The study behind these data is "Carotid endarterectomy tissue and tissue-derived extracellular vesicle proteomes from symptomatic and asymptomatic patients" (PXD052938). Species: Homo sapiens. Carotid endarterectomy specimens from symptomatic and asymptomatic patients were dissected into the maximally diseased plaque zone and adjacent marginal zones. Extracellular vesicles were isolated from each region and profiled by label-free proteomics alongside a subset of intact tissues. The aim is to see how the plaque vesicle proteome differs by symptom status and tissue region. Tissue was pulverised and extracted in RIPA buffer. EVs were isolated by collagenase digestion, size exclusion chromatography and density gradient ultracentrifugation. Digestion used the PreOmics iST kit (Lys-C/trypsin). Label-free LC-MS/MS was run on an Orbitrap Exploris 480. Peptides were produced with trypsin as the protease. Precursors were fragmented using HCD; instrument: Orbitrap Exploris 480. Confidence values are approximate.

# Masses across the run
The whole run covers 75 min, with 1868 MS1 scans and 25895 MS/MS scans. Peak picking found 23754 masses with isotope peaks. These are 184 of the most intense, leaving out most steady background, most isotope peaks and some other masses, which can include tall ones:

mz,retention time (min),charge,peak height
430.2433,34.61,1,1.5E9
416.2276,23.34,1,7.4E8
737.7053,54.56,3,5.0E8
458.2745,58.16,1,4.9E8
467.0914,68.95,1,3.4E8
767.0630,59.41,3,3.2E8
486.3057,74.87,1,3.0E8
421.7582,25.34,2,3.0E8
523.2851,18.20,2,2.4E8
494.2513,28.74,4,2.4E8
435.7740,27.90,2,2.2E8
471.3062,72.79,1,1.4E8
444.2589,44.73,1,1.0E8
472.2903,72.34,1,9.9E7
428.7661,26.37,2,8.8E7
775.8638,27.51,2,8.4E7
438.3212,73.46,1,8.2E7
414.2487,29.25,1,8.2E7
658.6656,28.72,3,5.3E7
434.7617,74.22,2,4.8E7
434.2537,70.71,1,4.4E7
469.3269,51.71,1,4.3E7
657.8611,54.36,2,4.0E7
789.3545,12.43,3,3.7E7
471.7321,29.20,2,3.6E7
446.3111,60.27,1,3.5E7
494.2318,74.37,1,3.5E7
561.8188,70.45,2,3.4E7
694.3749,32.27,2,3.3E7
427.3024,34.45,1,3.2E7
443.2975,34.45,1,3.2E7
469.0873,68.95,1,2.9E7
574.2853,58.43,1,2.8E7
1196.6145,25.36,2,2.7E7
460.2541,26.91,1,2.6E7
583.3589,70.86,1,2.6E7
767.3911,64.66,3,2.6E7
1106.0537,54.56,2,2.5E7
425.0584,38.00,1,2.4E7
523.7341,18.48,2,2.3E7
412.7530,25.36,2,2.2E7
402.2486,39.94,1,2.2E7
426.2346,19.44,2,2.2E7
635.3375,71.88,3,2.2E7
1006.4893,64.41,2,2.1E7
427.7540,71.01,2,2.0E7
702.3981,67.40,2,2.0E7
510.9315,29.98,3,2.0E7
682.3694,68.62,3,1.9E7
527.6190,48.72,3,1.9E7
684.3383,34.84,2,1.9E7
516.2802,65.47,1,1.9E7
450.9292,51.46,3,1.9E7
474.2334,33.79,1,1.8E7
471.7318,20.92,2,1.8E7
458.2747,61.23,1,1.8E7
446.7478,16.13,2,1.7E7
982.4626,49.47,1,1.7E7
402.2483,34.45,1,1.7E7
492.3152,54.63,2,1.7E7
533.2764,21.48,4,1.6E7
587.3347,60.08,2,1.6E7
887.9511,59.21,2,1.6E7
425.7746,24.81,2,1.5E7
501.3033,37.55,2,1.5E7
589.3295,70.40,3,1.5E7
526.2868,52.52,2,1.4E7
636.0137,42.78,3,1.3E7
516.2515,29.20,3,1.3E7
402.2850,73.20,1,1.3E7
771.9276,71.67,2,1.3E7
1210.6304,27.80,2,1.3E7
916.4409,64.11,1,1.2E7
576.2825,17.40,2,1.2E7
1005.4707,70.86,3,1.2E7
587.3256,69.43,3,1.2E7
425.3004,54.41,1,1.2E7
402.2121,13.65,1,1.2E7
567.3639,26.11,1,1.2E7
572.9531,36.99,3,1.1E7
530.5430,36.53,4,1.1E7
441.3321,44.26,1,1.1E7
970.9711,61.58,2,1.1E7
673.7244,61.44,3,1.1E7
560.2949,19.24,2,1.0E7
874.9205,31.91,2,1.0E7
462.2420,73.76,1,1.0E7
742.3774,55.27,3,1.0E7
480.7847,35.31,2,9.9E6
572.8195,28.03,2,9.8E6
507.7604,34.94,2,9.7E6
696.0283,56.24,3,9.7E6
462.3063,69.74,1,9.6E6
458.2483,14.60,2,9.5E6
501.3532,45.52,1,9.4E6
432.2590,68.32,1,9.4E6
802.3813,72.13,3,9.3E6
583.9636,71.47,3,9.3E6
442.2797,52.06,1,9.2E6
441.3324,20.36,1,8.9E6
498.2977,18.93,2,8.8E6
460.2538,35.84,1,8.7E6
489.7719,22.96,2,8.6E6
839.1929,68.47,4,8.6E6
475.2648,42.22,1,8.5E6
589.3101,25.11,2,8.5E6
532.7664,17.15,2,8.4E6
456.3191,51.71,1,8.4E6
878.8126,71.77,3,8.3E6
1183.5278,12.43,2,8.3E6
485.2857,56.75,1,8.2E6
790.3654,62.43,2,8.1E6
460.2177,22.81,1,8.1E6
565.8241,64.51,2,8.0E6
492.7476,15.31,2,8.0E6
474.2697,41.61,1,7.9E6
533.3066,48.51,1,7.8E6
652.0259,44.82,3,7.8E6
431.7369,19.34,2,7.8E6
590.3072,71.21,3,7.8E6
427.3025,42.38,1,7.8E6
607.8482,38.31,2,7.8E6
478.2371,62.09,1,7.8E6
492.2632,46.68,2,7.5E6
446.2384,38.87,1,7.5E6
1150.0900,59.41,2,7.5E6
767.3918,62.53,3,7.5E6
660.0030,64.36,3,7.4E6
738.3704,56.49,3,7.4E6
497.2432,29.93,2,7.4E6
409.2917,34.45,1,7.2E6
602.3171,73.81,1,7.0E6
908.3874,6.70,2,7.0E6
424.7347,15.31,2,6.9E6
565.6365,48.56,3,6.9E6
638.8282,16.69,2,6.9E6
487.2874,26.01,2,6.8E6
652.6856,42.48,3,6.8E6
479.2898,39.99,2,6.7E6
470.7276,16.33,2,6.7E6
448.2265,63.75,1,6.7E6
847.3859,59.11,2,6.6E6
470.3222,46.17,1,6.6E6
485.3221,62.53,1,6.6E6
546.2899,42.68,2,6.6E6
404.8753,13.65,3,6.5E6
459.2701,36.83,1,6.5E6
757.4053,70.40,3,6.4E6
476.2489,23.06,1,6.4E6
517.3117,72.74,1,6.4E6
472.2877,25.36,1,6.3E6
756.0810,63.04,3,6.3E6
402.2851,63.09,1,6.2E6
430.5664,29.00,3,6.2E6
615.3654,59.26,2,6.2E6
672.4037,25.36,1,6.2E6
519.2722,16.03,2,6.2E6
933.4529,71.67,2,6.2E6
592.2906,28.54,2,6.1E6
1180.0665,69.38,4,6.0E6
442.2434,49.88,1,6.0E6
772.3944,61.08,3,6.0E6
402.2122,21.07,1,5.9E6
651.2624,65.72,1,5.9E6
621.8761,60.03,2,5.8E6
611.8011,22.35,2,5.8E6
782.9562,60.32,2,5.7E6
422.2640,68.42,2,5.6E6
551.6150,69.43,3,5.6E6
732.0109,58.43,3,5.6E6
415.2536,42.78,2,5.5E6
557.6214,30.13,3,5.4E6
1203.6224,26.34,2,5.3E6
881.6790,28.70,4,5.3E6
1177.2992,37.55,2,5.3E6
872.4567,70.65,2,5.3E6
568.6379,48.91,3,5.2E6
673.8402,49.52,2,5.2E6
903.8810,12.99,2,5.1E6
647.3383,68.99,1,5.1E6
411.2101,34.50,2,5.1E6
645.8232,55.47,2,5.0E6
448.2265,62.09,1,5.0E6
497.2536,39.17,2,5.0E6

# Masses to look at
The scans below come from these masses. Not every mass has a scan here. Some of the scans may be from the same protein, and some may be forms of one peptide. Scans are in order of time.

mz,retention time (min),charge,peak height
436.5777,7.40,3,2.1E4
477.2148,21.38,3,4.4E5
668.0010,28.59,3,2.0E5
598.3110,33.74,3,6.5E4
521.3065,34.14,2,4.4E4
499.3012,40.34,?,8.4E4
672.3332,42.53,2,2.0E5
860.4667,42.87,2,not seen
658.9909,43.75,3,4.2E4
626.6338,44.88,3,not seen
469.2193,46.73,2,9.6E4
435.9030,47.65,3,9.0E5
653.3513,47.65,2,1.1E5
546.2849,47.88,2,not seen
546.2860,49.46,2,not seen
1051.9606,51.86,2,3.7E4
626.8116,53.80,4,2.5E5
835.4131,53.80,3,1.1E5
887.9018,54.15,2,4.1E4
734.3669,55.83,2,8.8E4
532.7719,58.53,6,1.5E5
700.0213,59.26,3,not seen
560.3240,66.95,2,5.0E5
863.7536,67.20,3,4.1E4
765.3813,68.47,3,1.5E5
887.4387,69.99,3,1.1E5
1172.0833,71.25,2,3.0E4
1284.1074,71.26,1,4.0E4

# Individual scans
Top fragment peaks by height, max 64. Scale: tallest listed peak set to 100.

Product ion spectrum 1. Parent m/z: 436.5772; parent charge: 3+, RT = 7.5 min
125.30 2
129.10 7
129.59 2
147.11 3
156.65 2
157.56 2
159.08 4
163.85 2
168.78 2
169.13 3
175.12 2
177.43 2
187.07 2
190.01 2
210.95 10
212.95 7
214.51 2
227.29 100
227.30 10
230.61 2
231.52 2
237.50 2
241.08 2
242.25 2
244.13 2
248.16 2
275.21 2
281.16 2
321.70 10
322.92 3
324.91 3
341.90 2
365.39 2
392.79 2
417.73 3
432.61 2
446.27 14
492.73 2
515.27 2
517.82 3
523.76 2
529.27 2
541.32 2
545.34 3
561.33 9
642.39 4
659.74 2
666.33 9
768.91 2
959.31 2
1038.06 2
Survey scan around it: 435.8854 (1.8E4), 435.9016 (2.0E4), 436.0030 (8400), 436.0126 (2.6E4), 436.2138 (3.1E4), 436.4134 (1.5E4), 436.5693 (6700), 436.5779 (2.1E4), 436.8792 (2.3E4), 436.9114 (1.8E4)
Shortlist:
1) DASVRHPVTVAR [99%]
Peak labels: 159.08 [a2]; 175.12 [y1]; 187.07 [b2]; 321.70 [y6++]; 446.27 [y4]; 517.82 [y9++]; 529.27 [b5]; 545.34 [y5]; 561.33 [y10++]; 642.39 [y6]; 666.33 [b6]

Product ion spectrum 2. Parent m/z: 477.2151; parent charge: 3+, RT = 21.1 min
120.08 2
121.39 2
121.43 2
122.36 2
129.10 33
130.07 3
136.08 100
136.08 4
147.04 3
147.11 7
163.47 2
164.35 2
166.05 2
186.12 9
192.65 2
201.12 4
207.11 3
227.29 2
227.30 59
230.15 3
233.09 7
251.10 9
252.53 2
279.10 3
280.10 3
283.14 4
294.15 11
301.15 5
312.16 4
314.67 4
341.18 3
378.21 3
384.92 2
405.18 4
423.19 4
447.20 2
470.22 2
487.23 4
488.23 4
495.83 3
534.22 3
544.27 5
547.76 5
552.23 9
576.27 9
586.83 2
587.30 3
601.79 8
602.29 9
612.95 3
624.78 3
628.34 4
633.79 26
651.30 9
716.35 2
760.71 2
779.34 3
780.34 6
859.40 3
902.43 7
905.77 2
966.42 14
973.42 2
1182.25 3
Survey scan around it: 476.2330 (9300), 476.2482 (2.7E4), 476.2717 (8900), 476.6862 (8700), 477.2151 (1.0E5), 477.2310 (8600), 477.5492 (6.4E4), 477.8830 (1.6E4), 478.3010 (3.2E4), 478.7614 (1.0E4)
Shortlist:
1) YDGKWEVEEM[Oxidation]K [99%]
Peak labels: 129.10 [y1-H2O]; 136.08 [imm Y]; 147.11 [y1]; 186.12 [internal GK]; 230.15 [y2-CH4SO]; 251.10 [a2]; 279.10 [b2]; 294.15 [y2]; 301.15 [internal DGK]; 405.18 [y3-H2O]; 423.19 [y3]; 487.23 [internal DGKW]; 488.23 [y4-CH4SO]; 534.22 [y4-H2O]; 544.27 [y9-CH4SO++]; 547.76 [y8++]; 552.23 [y4]; 576.27 [y9++]; 587.30 [y5-CH4SO]; 601.79 [y10-CH4SO++]; 602.29 [y10-CH4SO++ isotope]; 624.78 [y10-H2O++]; 633.79 [y10++]; 651.30 [y5]; 716.35 [y6-CH4SO]; 779.34 [b6]; 780.34 [y6]; 902.43 [y7-CH4SO]; 966.42 [y7]

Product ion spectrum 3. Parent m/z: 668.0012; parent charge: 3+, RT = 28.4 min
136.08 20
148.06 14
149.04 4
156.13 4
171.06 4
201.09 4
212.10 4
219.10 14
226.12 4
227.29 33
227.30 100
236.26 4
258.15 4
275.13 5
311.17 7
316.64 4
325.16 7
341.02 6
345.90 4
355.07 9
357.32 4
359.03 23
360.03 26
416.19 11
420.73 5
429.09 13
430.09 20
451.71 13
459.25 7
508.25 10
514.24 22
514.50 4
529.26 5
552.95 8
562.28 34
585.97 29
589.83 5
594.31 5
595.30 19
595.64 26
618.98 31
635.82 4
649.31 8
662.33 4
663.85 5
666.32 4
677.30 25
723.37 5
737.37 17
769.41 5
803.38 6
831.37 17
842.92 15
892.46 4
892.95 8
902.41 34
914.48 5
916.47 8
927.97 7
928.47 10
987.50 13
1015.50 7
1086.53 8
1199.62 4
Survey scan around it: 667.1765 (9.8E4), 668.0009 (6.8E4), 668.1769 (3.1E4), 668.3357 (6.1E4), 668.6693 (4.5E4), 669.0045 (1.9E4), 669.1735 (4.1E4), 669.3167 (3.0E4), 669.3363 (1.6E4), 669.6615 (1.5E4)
Shortlist:
1) RDQNYPGAIAIHHPNVAE [99%]
Peak labels: 136.08 [imm Y]; 148.06 [y1]; 201.09 [y2-H2O]; 219.10 [y2]; 226.12 [internal PGA]; 311.17 [internal PNV]; 416.19 [b7++]; 451.71 [b8++]; 459.25 [internal AIHH]; 508.25 [b9++]; 514.24 [b4]; 529.26 [y5]; 649.31 [a5]; 662.33 [p-NH3+++]; 666.32 [y6]; 677.30 [b5]; 737.37 [b13++]; 803.38 [y7]; 831.37 [b7]; 842.92 [b15++]; 892.46 [b16++]; 892.95 [b16++ isotope]; 902.41 [b8]; 916.47 [y8]; 927.97 [b17++]; 928.47 [b17++ isotope]; 987.50 [y9]; 1015.50 [b9]; 1086.53 [b10]; 1199.62 [b11]

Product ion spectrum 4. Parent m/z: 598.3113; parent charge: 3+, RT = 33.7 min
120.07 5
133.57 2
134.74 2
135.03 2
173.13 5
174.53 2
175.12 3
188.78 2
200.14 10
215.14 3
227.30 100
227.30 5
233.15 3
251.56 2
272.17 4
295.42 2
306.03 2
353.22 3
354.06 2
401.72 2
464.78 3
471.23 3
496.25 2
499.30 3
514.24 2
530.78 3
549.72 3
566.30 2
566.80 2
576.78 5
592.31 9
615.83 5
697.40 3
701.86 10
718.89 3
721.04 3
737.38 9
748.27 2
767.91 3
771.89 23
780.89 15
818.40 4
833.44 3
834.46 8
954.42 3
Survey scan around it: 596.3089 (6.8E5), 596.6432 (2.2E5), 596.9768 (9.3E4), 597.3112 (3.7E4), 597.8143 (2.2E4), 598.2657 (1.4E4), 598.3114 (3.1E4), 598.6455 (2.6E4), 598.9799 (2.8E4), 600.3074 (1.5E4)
Shortlist:
1) GRVSVPTHPEAVGDASLT [99%]
Peak labels: 120.07 [y1]; 215.14 [y2-H2O]; 233.15 [y2]; 499.30 [b5]; 530.78 [b10++]; 566.30 [b11++]; 566.80 [b11++ isotope]; 592.31 [p-H2O+++]; 615.83 [b12++]; 697.40 [b7]; 701.86 [b14++]; 737.38 [b15++]; 771.89 [b16-H2O++]; 780.89 [b16++]; 834.46 [b8]

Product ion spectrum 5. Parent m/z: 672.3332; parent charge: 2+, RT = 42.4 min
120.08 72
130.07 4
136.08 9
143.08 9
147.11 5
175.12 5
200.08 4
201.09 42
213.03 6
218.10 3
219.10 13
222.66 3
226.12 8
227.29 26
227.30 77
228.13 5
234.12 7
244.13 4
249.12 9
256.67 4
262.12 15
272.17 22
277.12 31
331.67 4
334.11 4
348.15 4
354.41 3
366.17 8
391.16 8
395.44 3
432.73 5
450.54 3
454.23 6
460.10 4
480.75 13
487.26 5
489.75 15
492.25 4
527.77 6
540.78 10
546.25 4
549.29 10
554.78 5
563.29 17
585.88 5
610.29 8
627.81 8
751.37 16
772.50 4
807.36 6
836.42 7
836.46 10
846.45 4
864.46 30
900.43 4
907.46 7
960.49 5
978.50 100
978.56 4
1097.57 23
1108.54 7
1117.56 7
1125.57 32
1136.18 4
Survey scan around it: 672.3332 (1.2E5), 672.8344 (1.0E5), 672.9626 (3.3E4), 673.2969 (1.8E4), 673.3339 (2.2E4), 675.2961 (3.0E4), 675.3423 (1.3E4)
Shortlist:
1) AATSRYTLNFEA [99%]
Peak labels: 120.08 [imm F]; 136.08 [imm Y]; 143.08 [b2]; 201.09 [y2-H2O]; 219.10 [y2]; 226.12 [b3-H2O]; 228.13 [internal LN]; 234.12 [internal NF-CO]; 244.13 [b3]; 249.12 [internal FE-CO]; 262.12 [internal NF]; 277.12 [internal FE]; 348.15 [y3-H2O]; 366.17 [y3]; 391.16 [internal NFE]; 432.73 [b8++]; 480.75 [b9-H2O++]; 487.26 [b5]; 489.75 [b9++]; 492.25 [internal YTLN]; 563.29 [b10++]; 627.81 [b11++]; 751.37 [b7]; 836.46 [a8]; 846.45 [b8-H2O]; 864.46 [b8]; 960.49 [b9-H2O]; 978.50 [b9]; 1097.57 [a10]; 1108.54 [b10-NH3]; 1125.57 [b10]

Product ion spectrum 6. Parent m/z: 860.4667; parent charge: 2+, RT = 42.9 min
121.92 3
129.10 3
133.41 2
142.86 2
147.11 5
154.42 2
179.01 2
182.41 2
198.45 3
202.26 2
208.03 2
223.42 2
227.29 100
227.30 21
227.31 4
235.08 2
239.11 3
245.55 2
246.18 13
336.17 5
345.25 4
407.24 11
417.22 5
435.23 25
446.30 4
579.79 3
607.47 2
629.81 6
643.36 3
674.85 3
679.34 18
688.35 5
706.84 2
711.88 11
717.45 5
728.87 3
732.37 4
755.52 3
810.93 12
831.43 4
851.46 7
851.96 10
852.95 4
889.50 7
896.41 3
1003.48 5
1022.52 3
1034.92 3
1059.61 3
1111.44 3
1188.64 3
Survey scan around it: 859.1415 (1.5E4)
Shortlist:
1) VPTHPEAVGDASLTVVK [99%]
Peak labels: 129.10 [y1-H2O]; 147.11 [y1]; 239.11 [internal TH]; 246.18 [y2]; 336.17 [internal PTH]; 345.25 [y3]; 407.24 [a4]; 417.22 [b4-H2O]; 435.23 [b4]; 446.30 [y4]; 643.36 [y13++]; 679.34 [b14-H2O++]; 688.35 [b14++]; 711.88 [y14++]; 717.45 [y7]; 728.87 [b15-H2O++]; 732.37 [b7]; 810.93 [y16++]; 831.43 [b8]; 851.46 [p-H2O++]; 851.96 [p-H2O++ isotope]; 889.50 [y9]; 1003.48 [b10]; 1059.61 [y11]; 1188.64 [y12]

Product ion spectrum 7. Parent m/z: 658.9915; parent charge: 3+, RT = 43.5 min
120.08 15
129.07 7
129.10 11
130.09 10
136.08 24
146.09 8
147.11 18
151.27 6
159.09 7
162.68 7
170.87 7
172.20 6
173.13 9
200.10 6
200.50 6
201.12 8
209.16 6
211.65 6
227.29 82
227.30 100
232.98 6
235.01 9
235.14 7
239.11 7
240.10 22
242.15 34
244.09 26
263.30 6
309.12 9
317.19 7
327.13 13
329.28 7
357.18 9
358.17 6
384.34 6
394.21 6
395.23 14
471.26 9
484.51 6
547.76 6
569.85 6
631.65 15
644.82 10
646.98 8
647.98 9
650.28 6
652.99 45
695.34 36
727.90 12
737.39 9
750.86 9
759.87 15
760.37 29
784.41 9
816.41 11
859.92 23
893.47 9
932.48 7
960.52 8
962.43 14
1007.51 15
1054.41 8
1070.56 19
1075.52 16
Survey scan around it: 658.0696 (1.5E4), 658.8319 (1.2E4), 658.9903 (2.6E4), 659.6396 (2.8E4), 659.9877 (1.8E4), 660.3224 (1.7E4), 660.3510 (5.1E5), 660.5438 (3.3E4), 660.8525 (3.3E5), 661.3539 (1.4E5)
Shortlist:
1) QQSLETAM[Oxidation]SFVARN[Deamidated]TFK [98%]
Peak labels: 120.08 [imm F]; 129.10 [y1-H2O]; 130.09 [y1-NH3]; 147.11 [y1]; 239.11 [b2-H2O]; 240.10 [b2-NH3]; 327.13 [b3-NH3]; 395.23 [y3]; 644.82 [y11++]; 652.99 [p-H2O+++]; 695.34 [y12++]; 737.39 [y6]; 750.86 [y13-H2O++]; 759.87 [y13++]; 784.41 [y14-CH4SO++]; 816.41 [y14++]; 859.92 [y15++]; 1070.56 [y9]

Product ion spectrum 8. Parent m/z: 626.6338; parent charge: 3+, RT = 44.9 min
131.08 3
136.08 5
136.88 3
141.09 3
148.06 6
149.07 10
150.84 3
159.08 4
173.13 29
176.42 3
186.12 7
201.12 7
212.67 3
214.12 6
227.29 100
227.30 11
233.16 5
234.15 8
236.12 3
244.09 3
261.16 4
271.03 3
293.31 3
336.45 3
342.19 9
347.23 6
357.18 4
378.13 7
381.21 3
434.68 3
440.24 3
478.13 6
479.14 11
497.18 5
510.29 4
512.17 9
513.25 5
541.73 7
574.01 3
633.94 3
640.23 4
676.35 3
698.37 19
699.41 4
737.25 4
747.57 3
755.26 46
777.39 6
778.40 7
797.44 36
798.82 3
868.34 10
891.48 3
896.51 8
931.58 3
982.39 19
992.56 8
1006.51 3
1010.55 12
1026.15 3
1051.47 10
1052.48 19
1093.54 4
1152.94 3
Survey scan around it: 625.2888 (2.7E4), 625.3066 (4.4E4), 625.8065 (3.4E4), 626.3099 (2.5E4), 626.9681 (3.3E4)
Shortlist:
1) HDSGDQDINVVSTYISK [99%]
Peak labels: 136.08 [imm Y]; 234.15 [y2]; 347.23 [y3]; 357.18 [internal QDI]; 378.13 [b7++]; 434.68 [b8++]; 440.24 [y8-NH3++]; 510.29 [y4]; 512.17 [b5]; 640.23 [b6]; 698.37 [y6]; 737.25 [b7-H2O]; 755.26 [b7]; 797.44 [y7]; 868.34 [b8]; 896.51 [y8]; 982.39 [b9]; 1010.55 [y9]

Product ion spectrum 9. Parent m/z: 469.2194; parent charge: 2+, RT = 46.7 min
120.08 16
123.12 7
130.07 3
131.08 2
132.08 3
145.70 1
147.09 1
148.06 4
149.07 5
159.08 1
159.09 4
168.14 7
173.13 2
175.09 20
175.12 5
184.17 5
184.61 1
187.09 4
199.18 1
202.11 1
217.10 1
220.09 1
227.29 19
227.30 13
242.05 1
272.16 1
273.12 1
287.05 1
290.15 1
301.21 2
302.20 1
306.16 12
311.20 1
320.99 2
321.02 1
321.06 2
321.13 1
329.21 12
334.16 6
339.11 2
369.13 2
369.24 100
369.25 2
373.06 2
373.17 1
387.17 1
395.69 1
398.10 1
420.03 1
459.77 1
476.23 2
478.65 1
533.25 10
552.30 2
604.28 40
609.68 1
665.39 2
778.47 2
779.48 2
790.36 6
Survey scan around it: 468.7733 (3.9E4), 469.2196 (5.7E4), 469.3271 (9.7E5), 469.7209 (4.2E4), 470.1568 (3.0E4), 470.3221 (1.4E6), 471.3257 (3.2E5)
Shortlist:
1) FWAGWDR [99%]
Peak labels: 120.08 [imm F]; 159.09 [imm W]; 175.12 [y1]; 273.12 [y2-NH3]; 290.15 [y2]; 306.16 [a2]; 334.16 [b2]; 387.17 [y6-NH3++]; 395.69 [y6++]; 476.23 [y3]; 533.25 [y4]; 604.28 [y5]; 790.36 [y6]

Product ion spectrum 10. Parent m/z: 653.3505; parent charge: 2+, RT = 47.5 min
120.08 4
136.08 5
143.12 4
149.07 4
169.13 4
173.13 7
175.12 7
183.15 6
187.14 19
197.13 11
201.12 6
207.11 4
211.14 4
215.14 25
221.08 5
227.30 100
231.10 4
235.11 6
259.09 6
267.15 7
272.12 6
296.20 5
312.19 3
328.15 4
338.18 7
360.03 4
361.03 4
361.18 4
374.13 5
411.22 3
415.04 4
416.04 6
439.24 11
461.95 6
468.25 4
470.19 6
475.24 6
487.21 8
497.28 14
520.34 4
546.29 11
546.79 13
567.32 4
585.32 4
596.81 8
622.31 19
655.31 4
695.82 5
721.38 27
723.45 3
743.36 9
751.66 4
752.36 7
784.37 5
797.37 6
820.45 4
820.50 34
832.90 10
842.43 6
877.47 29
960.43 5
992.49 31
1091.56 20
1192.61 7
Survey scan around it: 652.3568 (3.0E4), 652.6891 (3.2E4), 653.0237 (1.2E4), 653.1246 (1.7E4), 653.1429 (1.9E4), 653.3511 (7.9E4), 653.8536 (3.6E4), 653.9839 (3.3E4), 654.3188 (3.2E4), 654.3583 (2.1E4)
Shortlist:
1) LTVDGVVFHYR [99%]
Peak labels: 120.08 [imm F]; 136.08 [imm Y]; 173.13 [internal TV-CO]; 175.12 [y1]; 187.14 [a2]; 197.13 [b2-H2O]; 201.12 [internal TV]; 215.14 [b2]; 272.12 [internal VDG]; 296.20 [b3-H2O]; 338.18 [y2]; 411.22 [b4-H2O]; 439.24 [y7++]; 468.25 [b5-H2O]; 475.24 [y3]; 546.29 [y9++]; 546.79 [y9++ isotope]; 567.32 [b6-H2O]; 585.32 [b6]; 596.81 [y10++]; 622.31 [y4]; 721.38 [y5]; 820.45 [y6]; 877.47 [y7]; 992.49 [y8]; 1091.56 [y9]; 1192.61 [y10]

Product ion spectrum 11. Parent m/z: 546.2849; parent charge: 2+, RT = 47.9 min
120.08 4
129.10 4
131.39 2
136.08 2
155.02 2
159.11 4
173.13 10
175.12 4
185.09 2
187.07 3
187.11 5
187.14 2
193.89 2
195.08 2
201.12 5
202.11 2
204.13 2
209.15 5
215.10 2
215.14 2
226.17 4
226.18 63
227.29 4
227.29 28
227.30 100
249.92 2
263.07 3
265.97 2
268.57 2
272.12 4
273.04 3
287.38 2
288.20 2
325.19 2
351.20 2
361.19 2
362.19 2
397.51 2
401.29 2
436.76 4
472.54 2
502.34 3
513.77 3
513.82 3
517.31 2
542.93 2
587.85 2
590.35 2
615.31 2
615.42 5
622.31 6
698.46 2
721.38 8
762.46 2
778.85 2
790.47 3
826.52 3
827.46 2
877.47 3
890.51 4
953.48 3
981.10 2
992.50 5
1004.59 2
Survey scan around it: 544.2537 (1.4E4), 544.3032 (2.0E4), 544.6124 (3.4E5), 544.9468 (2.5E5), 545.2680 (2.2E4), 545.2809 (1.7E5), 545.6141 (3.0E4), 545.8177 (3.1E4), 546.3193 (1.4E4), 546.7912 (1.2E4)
Against scan 10, this peptide measures about 214.13 Da lighter. Recurring here: that scan's y1, y4, y5, y7 and y8.
Shortlist:
1) VDGVVFHYR [80%]
Peak labels: 120.08 [imm F]; 136.08 [imm Y]; 175.12 [y1]; 187.11 [a2]; 215.10 [b2]; 272.12 [b3]; 361.19 [y5++]; 622.31 [y4]; 721.38 [y5]; 877.47 [y7]; 992.50 [y8]

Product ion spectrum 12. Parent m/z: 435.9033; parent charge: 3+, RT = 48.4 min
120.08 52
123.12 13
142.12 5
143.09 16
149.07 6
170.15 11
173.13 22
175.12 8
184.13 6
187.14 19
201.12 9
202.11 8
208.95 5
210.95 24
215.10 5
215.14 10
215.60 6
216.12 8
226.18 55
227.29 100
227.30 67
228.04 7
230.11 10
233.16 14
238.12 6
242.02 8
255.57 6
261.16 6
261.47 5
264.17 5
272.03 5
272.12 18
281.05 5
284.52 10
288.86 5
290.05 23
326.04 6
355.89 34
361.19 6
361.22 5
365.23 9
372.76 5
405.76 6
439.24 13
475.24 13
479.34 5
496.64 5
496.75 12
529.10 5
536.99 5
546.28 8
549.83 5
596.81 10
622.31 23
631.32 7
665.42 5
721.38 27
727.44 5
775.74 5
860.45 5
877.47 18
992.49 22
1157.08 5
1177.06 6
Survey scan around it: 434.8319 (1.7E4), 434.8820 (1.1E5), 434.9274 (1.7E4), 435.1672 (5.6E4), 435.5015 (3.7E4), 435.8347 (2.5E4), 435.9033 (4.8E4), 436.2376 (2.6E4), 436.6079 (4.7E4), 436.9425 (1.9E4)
The same neutral mass as scan 10, in a different charge state. Shared peaks include that scan's y3, y4, y5, y7, y7++, y8, y9++ and y10++.
Shortlist:
1) LTVDGVVFHYR [99%]
Peak labels: 120.08 [imm F]; 175.12 [y1]; 187.14 [a2]; 215.14 [b2]; 238.12 [y3++]; 272.12 [internal VDG]; 361.19 [y5++]; 439.24 [y7++]; 475.24 [y3]; 496.75 [y8++]; 546.28 [y9++]; 596.81 [y10++]; 622.31 [y4]; 721.38 [y5]; 877.47 [y7]; 992.49 [y8]

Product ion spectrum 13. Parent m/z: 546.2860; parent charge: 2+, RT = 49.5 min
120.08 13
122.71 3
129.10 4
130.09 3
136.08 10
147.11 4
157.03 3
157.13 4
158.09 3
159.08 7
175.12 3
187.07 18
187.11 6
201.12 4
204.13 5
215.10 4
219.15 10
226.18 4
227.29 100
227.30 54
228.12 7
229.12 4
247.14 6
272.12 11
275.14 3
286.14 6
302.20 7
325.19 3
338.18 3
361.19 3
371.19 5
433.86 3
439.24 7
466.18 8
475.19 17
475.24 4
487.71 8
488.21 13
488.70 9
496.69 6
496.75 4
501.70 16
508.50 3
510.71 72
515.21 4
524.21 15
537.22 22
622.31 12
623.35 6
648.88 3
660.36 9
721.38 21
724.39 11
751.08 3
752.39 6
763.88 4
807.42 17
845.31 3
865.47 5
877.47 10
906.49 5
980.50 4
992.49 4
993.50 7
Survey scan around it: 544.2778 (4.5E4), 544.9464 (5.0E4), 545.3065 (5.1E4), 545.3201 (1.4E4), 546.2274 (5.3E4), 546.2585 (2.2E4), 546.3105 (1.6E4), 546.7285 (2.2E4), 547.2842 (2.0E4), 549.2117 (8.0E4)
Compared with scan 10, the neutral mass is about 214.13 Da lighter. The peaks in common include scan 10's y1, y2, y3, y4, y5, y7, y7++ and y8. Shifted by that mass: that scan's b6 to 371.19 (b4 here).
Shortlist:
1) VDGVVFHYR [99%]
Peak labels: 120.08 [imm F]; 136.08 [imm Y]; 158.09 [y1-NH3]; 175.12 [y1]; 187.11 [a2]; 215.10 [b2]; 272.12 [b3]; 338.18 [y2]; 361.19 [y5++]; 371.19 [b4]; 439.24 [y7++]; 475.24 [y3]; 496.75 [y8++]; 622.31 [y4]; 721.38 [y5]; 877.47 [y7]; 992.49 [y8]

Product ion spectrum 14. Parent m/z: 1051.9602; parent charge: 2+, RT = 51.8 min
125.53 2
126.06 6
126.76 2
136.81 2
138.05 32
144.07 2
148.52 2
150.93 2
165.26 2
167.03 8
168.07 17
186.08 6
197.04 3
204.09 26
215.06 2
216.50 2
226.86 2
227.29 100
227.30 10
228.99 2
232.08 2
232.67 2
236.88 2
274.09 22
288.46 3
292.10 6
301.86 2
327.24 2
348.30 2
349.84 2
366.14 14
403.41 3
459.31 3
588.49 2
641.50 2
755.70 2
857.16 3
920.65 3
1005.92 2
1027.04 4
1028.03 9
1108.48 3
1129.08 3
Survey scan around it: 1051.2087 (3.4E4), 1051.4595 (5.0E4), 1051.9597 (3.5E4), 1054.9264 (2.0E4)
Shortlist: unassigned

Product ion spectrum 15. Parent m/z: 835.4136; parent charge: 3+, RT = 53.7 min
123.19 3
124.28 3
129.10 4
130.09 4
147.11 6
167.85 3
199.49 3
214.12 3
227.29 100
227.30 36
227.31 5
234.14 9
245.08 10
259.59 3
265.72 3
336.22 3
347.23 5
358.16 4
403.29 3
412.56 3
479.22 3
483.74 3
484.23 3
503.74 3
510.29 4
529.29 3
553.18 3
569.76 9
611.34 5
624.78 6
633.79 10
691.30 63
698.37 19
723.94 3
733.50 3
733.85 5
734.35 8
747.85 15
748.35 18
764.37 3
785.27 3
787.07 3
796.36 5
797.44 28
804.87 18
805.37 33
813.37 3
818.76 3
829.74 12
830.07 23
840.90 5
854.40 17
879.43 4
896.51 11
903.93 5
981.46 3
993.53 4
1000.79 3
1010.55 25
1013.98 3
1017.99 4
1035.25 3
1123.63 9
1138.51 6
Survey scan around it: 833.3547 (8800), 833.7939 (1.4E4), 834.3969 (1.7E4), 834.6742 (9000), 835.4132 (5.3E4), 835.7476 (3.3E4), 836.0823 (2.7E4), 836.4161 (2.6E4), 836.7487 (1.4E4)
Compared with scan 8, the neutral mass is about 626.34 Da heavier. The peaks in common include scan 8's y2, y3, y4, y6, y7, y8 and y9. Shifted by that mass, divided by the ion's charge: that scan's b5 to 1138.51 (b10 here), b7++ to 691.30 (b12++ here), b8++ to 747.85 (b13++ here).
Shortlist:
1) DELLRHDSGDQDINVVSTYISK [99%]
Peak labels: 129.10 [y1-H2O]; 130.09 [y1-NH3]; 147.11 [y1]; 214.12 [internal NV]; 234.14 [y2]; 245.08 [b2]; 347.23 [y3]; 358.16 [b3]; 483.74 [b8++]; 484.23 [b8++ isotope]; 510.29 [y4]; 569.76 [b10++]; 611.34 [y5]; 624.78 [b11-H2O++]; 633.79 [b11++]; 691.30 [b12++]; 698.37 [y6]; 747.85 [b13++]; 748.35 [b13++ isotope]; 797.44 [y7]; 804.87 [b14++]; 805.37 [b14++ isotope]; 829.74 [p-NH3+++]; 830.07 [p-NH3+++ isotope]; 854.40 [b15++]; 879.43 [b7]; 896.51 [y8]; 903.93 [b16++]; 993.53 [y9-NH3]; 1010.55 [y9]; 1123.63 [y10]; 1138.51 [b10]

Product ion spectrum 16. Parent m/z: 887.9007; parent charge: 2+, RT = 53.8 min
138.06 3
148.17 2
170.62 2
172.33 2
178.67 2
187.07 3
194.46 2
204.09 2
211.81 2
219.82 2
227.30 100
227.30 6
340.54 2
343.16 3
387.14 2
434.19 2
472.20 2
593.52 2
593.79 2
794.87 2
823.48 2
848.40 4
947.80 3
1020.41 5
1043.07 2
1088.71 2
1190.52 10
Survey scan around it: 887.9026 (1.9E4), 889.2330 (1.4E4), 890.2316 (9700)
Shortlist:
1) GEVGEIGLDGLDGEDGDK [90%]
Peak labels: 187.07 [b2]; 343.16 [b4]; 434.19 [y4]; 472.20 [b5]; 794.87 [y16++]; 1020.41 [y10]; 1190.52 [y12]

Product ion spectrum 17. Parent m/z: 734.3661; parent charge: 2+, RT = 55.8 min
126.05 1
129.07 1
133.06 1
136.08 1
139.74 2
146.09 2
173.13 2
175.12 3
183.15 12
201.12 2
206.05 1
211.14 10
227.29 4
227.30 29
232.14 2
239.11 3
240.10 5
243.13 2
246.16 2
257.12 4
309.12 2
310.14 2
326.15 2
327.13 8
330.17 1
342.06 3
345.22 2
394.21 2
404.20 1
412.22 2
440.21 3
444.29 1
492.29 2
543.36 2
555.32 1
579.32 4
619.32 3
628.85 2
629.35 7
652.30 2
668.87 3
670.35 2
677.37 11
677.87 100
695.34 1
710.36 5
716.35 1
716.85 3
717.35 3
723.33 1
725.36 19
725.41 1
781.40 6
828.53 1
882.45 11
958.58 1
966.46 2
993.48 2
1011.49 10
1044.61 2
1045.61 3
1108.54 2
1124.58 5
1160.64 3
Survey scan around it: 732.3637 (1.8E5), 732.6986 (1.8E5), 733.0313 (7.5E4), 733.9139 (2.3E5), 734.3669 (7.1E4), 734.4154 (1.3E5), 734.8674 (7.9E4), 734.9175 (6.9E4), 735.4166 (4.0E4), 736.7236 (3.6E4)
Shortlist:
1) QQSLETAMSFVAR [99%]
Peak labels: 175.12 [y1]; 239.11 [b2-H2O]; 240.10 [b2-NH3]; 246.16 [y2]; 257.12 [b2]; 326.15 [b3-H2O]; 327.13 [b3-NH3]; 330.17 [internal SLE]; 345.22 [y3]; 440.21 [b4-NH3]; 492.29 [y4]; 579.32 [y5]; 710.36 [y6]; 725.36 [p-H2O++]; 781.40 [y7]; 882.45 [y8]; 993.48 [y9-H2O]; 1011.49 [y9]; 1124.58 [y10]

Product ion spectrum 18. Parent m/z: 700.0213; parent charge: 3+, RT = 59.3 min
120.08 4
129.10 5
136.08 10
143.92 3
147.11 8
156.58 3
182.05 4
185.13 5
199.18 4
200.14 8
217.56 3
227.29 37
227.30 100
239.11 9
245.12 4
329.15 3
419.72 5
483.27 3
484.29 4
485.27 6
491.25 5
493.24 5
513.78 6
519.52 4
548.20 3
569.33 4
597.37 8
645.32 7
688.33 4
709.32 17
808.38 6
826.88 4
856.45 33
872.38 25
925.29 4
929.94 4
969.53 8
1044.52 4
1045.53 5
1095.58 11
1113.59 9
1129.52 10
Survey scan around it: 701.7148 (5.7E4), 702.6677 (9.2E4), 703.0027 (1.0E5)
Shortlist:
1) RDLVLSGDLGSLYAM[Oxidation]TQDK [99%]
Peak labels: 129.10 [y1-H2O]; 136.08 [imm Y]; 147.11 [y1]; 419.72 [b8-H2O++]; 484.29 [b4]; 485.27 [b9++]; 491.25 [y4]; 493.24 [y8++]; 513.78 [b10++]; 597.37 [b5]; 645.32 [y6-CH4SO]; 709.32 [y6]; 808.38 [y7-CH4SO]; 856.45 [b8]; 872.38 [y7]; 969.53 [b9]; 1095.58 [b11-H2O]; 1113.59 [b11]; 1129.52 [y10]

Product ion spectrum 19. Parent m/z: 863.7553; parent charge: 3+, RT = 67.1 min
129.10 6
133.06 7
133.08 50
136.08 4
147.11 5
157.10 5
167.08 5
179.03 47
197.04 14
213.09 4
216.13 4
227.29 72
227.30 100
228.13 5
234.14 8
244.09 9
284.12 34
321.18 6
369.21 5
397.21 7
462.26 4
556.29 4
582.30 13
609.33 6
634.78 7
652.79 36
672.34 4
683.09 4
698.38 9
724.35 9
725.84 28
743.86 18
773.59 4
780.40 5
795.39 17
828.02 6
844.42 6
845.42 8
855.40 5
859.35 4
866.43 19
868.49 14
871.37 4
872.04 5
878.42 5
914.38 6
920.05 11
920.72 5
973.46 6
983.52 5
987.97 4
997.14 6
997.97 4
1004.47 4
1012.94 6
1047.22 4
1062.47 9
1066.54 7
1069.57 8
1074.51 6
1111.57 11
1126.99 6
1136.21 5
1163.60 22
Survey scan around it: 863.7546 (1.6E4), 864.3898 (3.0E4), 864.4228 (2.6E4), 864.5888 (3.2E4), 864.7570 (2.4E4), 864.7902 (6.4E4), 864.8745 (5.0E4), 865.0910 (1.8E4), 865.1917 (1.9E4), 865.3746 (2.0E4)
Shortlist:
1) DVDRIVGLDQVTGM[Oxidation]TETAFGSAYK [90%]
Peak labels: 129.10 [y1-H2O]; 136.08 [imm Y]; 147.11 [y1]; 556.29 [b10++]; 672.34 [y6]; 698.38 [b6]; 844.42 [y8]; 868.49 [b8]; 973.46 [y9]; 983.52 [b9]; 1074.51 [y10]; 1111.57 [b10]

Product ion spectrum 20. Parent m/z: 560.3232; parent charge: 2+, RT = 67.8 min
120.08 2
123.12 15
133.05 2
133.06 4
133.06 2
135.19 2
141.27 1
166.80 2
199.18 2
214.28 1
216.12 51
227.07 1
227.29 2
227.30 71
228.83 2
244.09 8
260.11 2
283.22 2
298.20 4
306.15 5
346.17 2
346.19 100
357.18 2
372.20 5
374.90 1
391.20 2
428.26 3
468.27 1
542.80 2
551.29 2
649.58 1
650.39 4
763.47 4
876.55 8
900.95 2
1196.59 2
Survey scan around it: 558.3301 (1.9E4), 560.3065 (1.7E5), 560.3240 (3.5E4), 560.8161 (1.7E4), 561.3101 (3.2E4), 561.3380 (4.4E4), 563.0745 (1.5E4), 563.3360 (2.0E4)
Shortlist:
1) DQLIYNLLK [90%]
Peak labels: 227.07 [b2-NH3]; 244.09 [b2]; 357.18 [b3]; 650.39 [y5]; 763.47 [y6]; 876.55 [y7]

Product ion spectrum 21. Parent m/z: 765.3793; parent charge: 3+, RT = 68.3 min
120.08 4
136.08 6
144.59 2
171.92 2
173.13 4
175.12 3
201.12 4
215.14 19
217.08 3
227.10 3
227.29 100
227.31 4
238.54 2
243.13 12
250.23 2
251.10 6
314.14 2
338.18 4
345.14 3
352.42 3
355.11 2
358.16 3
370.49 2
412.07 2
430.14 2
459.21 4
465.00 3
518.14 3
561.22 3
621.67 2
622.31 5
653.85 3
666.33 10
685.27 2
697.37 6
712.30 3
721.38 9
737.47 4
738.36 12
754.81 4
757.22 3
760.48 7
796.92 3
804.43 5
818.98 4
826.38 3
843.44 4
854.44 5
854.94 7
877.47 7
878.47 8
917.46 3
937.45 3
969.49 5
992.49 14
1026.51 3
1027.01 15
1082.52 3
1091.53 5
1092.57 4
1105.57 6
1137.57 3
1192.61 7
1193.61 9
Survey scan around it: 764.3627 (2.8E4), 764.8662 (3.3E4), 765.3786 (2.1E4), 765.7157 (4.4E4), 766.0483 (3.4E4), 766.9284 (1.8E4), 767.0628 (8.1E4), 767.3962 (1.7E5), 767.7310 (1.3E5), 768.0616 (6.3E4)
Compared with scan 12, the neutral mass is about 988.43 Da heavier. Recurring here: scan 12's y1, y4, y5, y7 and y8.
Shortlist:
1) IEDTQDTVSLTVDGVVFHYR [99%]
Peak labels: 120.08 [imm F]; 136.08 [imm Y]; 175.12 [y1]; 215.14 [a2]; 243.13 [b2]; 338.18 [y2]; 345.14 [internal DTQ]; 358.16 [b3]; 459.21 [b4]; 622.31 [y4]; 685.27 [b6-NH3]; 721.38 [y5]; 796.92 [y14++]; 854.44 [y15++]; 854.94 [y15++ isotope]; 877.47 [y7]; 878.47 [y7 isotope]; 992.49 [y8]; 1026.51 [y18++]; 1082.52 [y19-NH3++]; 1192.61 [y10]; 1193.61 [y10 isotope]

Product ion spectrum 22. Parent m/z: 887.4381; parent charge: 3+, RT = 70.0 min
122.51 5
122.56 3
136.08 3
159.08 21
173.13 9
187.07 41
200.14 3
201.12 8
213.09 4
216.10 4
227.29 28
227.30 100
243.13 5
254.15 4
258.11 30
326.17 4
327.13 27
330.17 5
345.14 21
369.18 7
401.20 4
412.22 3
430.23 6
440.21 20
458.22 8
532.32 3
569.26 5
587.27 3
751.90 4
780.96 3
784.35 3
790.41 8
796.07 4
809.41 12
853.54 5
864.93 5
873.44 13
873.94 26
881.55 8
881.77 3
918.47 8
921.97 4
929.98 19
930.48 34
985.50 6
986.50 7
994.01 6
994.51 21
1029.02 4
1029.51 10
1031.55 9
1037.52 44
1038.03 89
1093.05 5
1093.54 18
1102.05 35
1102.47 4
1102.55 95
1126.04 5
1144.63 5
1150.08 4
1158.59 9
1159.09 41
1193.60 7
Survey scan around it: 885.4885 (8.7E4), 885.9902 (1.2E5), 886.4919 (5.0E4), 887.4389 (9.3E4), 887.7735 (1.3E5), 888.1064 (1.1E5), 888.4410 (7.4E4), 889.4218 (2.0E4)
Shortlist:
1) DAASLESQLQDTQELLQEETRQK [99%]
Peak labels: 159.08 [a2]; 173.13 [internal SL-CO]; 187.07 [b2]; 201.12 [internal SL]; 216.10 [internal SQ]; 243.13 [internal LE]; 258.11 [b3]; 327.13 [b4-H2O]; 330.17 [internal SLE]; 345.14 [b4]; 401.20 [internal ASLE]; 430.23 [a5]; 440.21 [b5-H2O]; 458.22 [b5]; 532.32 [y4]; 569.26 [b6-H2O]; 587.27 [b6]; 751.90 [y12++]; 784.35 [b8-H2O]; 790.41 [y6]; 809.41 [y13++]; 864.93 [y14-NH3++]; 873.44 [y14++]; 873.94 [y14++ isotope]; 881.77 [p-NH3+++]; 918.47 [y7]; 929.98 [y15++]; 930.48 [y15++ isotope]; 985.50 [y16-NH3++]; 994.01 [y16++]; 1029.02 [y17-NH3++]; 1031.55 [y8]; 1037.52 [y17++]; 1038.03 [y17++ isotope]; 1093.05 [y18-H2O++]; 1093.54 [y18-NH3++]; 1102.05 [y18++]; 1144.63 [y9]; 1150.08 [y19-NH3++]; 1158.59 [y19++]; 1193.60 [y20-NH3++]

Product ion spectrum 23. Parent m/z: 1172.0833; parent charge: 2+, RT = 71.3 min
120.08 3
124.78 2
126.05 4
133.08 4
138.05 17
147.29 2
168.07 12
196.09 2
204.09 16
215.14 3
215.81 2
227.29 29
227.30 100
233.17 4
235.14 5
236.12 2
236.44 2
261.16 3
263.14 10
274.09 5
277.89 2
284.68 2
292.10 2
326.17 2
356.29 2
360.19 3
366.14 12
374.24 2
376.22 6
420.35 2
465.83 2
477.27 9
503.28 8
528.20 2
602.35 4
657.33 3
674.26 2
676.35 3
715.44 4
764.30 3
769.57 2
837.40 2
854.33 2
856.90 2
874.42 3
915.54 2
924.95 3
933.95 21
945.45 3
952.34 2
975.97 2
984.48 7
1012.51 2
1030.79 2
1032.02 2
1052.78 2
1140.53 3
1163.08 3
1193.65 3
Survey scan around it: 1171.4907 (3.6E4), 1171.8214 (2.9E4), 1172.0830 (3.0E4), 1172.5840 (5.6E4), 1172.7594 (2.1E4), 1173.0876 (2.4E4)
Shortlist:
1) VYLTPDGTSSEYDSILVEINK [99%]
Peak labels: 235.14 [a2]; 261.16 [y2]; 263.14 [b2]; 374.24 [y3]; 376.22 [b3]; 477.27 [b4]; 503.28 [y4]; 602.35 [y5]; 715.44 [y6]; 915.54 [y8]; 924.95 [y17-H2O++]; 933.95 [y17++]; 975.97 [y18-NH3++]; 984.48 [y18++]; 1032.02 [y19-H2O++]; 1163.08 [p-H2O++]; 1193.65 [y10]

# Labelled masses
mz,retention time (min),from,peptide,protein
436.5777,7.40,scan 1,DASVRHPVTVAR,VCAN
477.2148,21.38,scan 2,YDGKWEVEEM[Oxidation]K,CANX
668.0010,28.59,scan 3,RDQNYPGAIAIHHPNVAE,"Protease 1 (P15636) of Achromobacter lyticus, a contaminant"
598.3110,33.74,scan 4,GRVSVPTHPEAVGDASLT,VCAN
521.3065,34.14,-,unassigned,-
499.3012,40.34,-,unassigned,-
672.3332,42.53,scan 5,AATSRYTLNFEA,VCAN
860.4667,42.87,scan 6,VPTHPEAVGDASLTVVK,VCAN
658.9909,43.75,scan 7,QQSLETAM[Oxidation]SFVARN[Deamidated]TFK,COL6A3
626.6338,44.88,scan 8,HDSGDQDINVVSTYISK,NT5E
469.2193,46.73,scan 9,FWAGWDR,"Protease 1 (P15636) of Achromobacter lyticus, a contaminant"
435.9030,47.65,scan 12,LTVDGVVFHYR,VCAN
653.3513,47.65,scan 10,LTVDGVVFHYR,VCAN
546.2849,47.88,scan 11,VDGVVFHYR (uncertain),"VCAN, if the peptide is right"
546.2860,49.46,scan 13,VDGVVFHYR,VCAN
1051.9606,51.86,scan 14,unassigned,-
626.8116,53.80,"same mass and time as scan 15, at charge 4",DELLRHDSGDQDINVVSTYISK,NT5E
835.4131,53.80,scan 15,DELLRHDSGDQDINVVSTYISK,NT5E
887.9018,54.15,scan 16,GEVGEIGLDGLDGEDGDK,COL6A3
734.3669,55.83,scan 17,QQSLETAMSFVAR,COL6A3
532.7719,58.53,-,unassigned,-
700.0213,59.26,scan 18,RDLVLSGDLGSLYAM[Oxidation]TQDK,PLXNB2
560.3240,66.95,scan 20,DQLIYNLLK,LDHA
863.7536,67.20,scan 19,DVDRIVGLDQVTGM[Oxidation]TETAFGSAYK,MYH10
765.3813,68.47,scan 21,IEDTQDTVSLTVDGVVFHYR,VCAN
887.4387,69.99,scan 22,DAASLESQLQDTQELLQEETRQK,MYH10
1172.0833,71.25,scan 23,VYLTPDGTSSEYDSILVEINK,PLXNB2
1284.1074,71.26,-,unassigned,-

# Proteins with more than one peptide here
- Scans 1, 4, 5, 6, 10, 12, 13 and 21: 7 peptides of Versican core protein (VCAN, P13611). These scans cover residues 99-119, 136-167 and 301-312 of its 3396 residues. Scan 11 may belong here too.
- Scans 3 and 9: 2 peptides of Protease 1 (P15636, Achromobacter lyticus), a common contaminant. These scans cover residues 335-359 of its 653 residues.
- Scans 7, 16 and 17: 3 peptides of Collagen alpha-3(VI) chain (COL6A3, P12111). These scans cover residues 2104-2121 and 2484-2500 of its 3177 residues.
- Scans 8 and 15: 2 peptides of 5'-nucleotidase (NT5E, P21589). These scans cover residues 513-534 of its 574 residues.
- Scans 18 and 23: 2 peptides of Plexin-B2 (PLXNB2, O15031). These scans cover residues 418-438 and 442-460 of its 1838 residues.
- Scans 19 and 22: 2 peptides of Myosin-10 (MYH10, P35580). These scans cover residues 621-644 and 1309-1331 of its 1976 residues.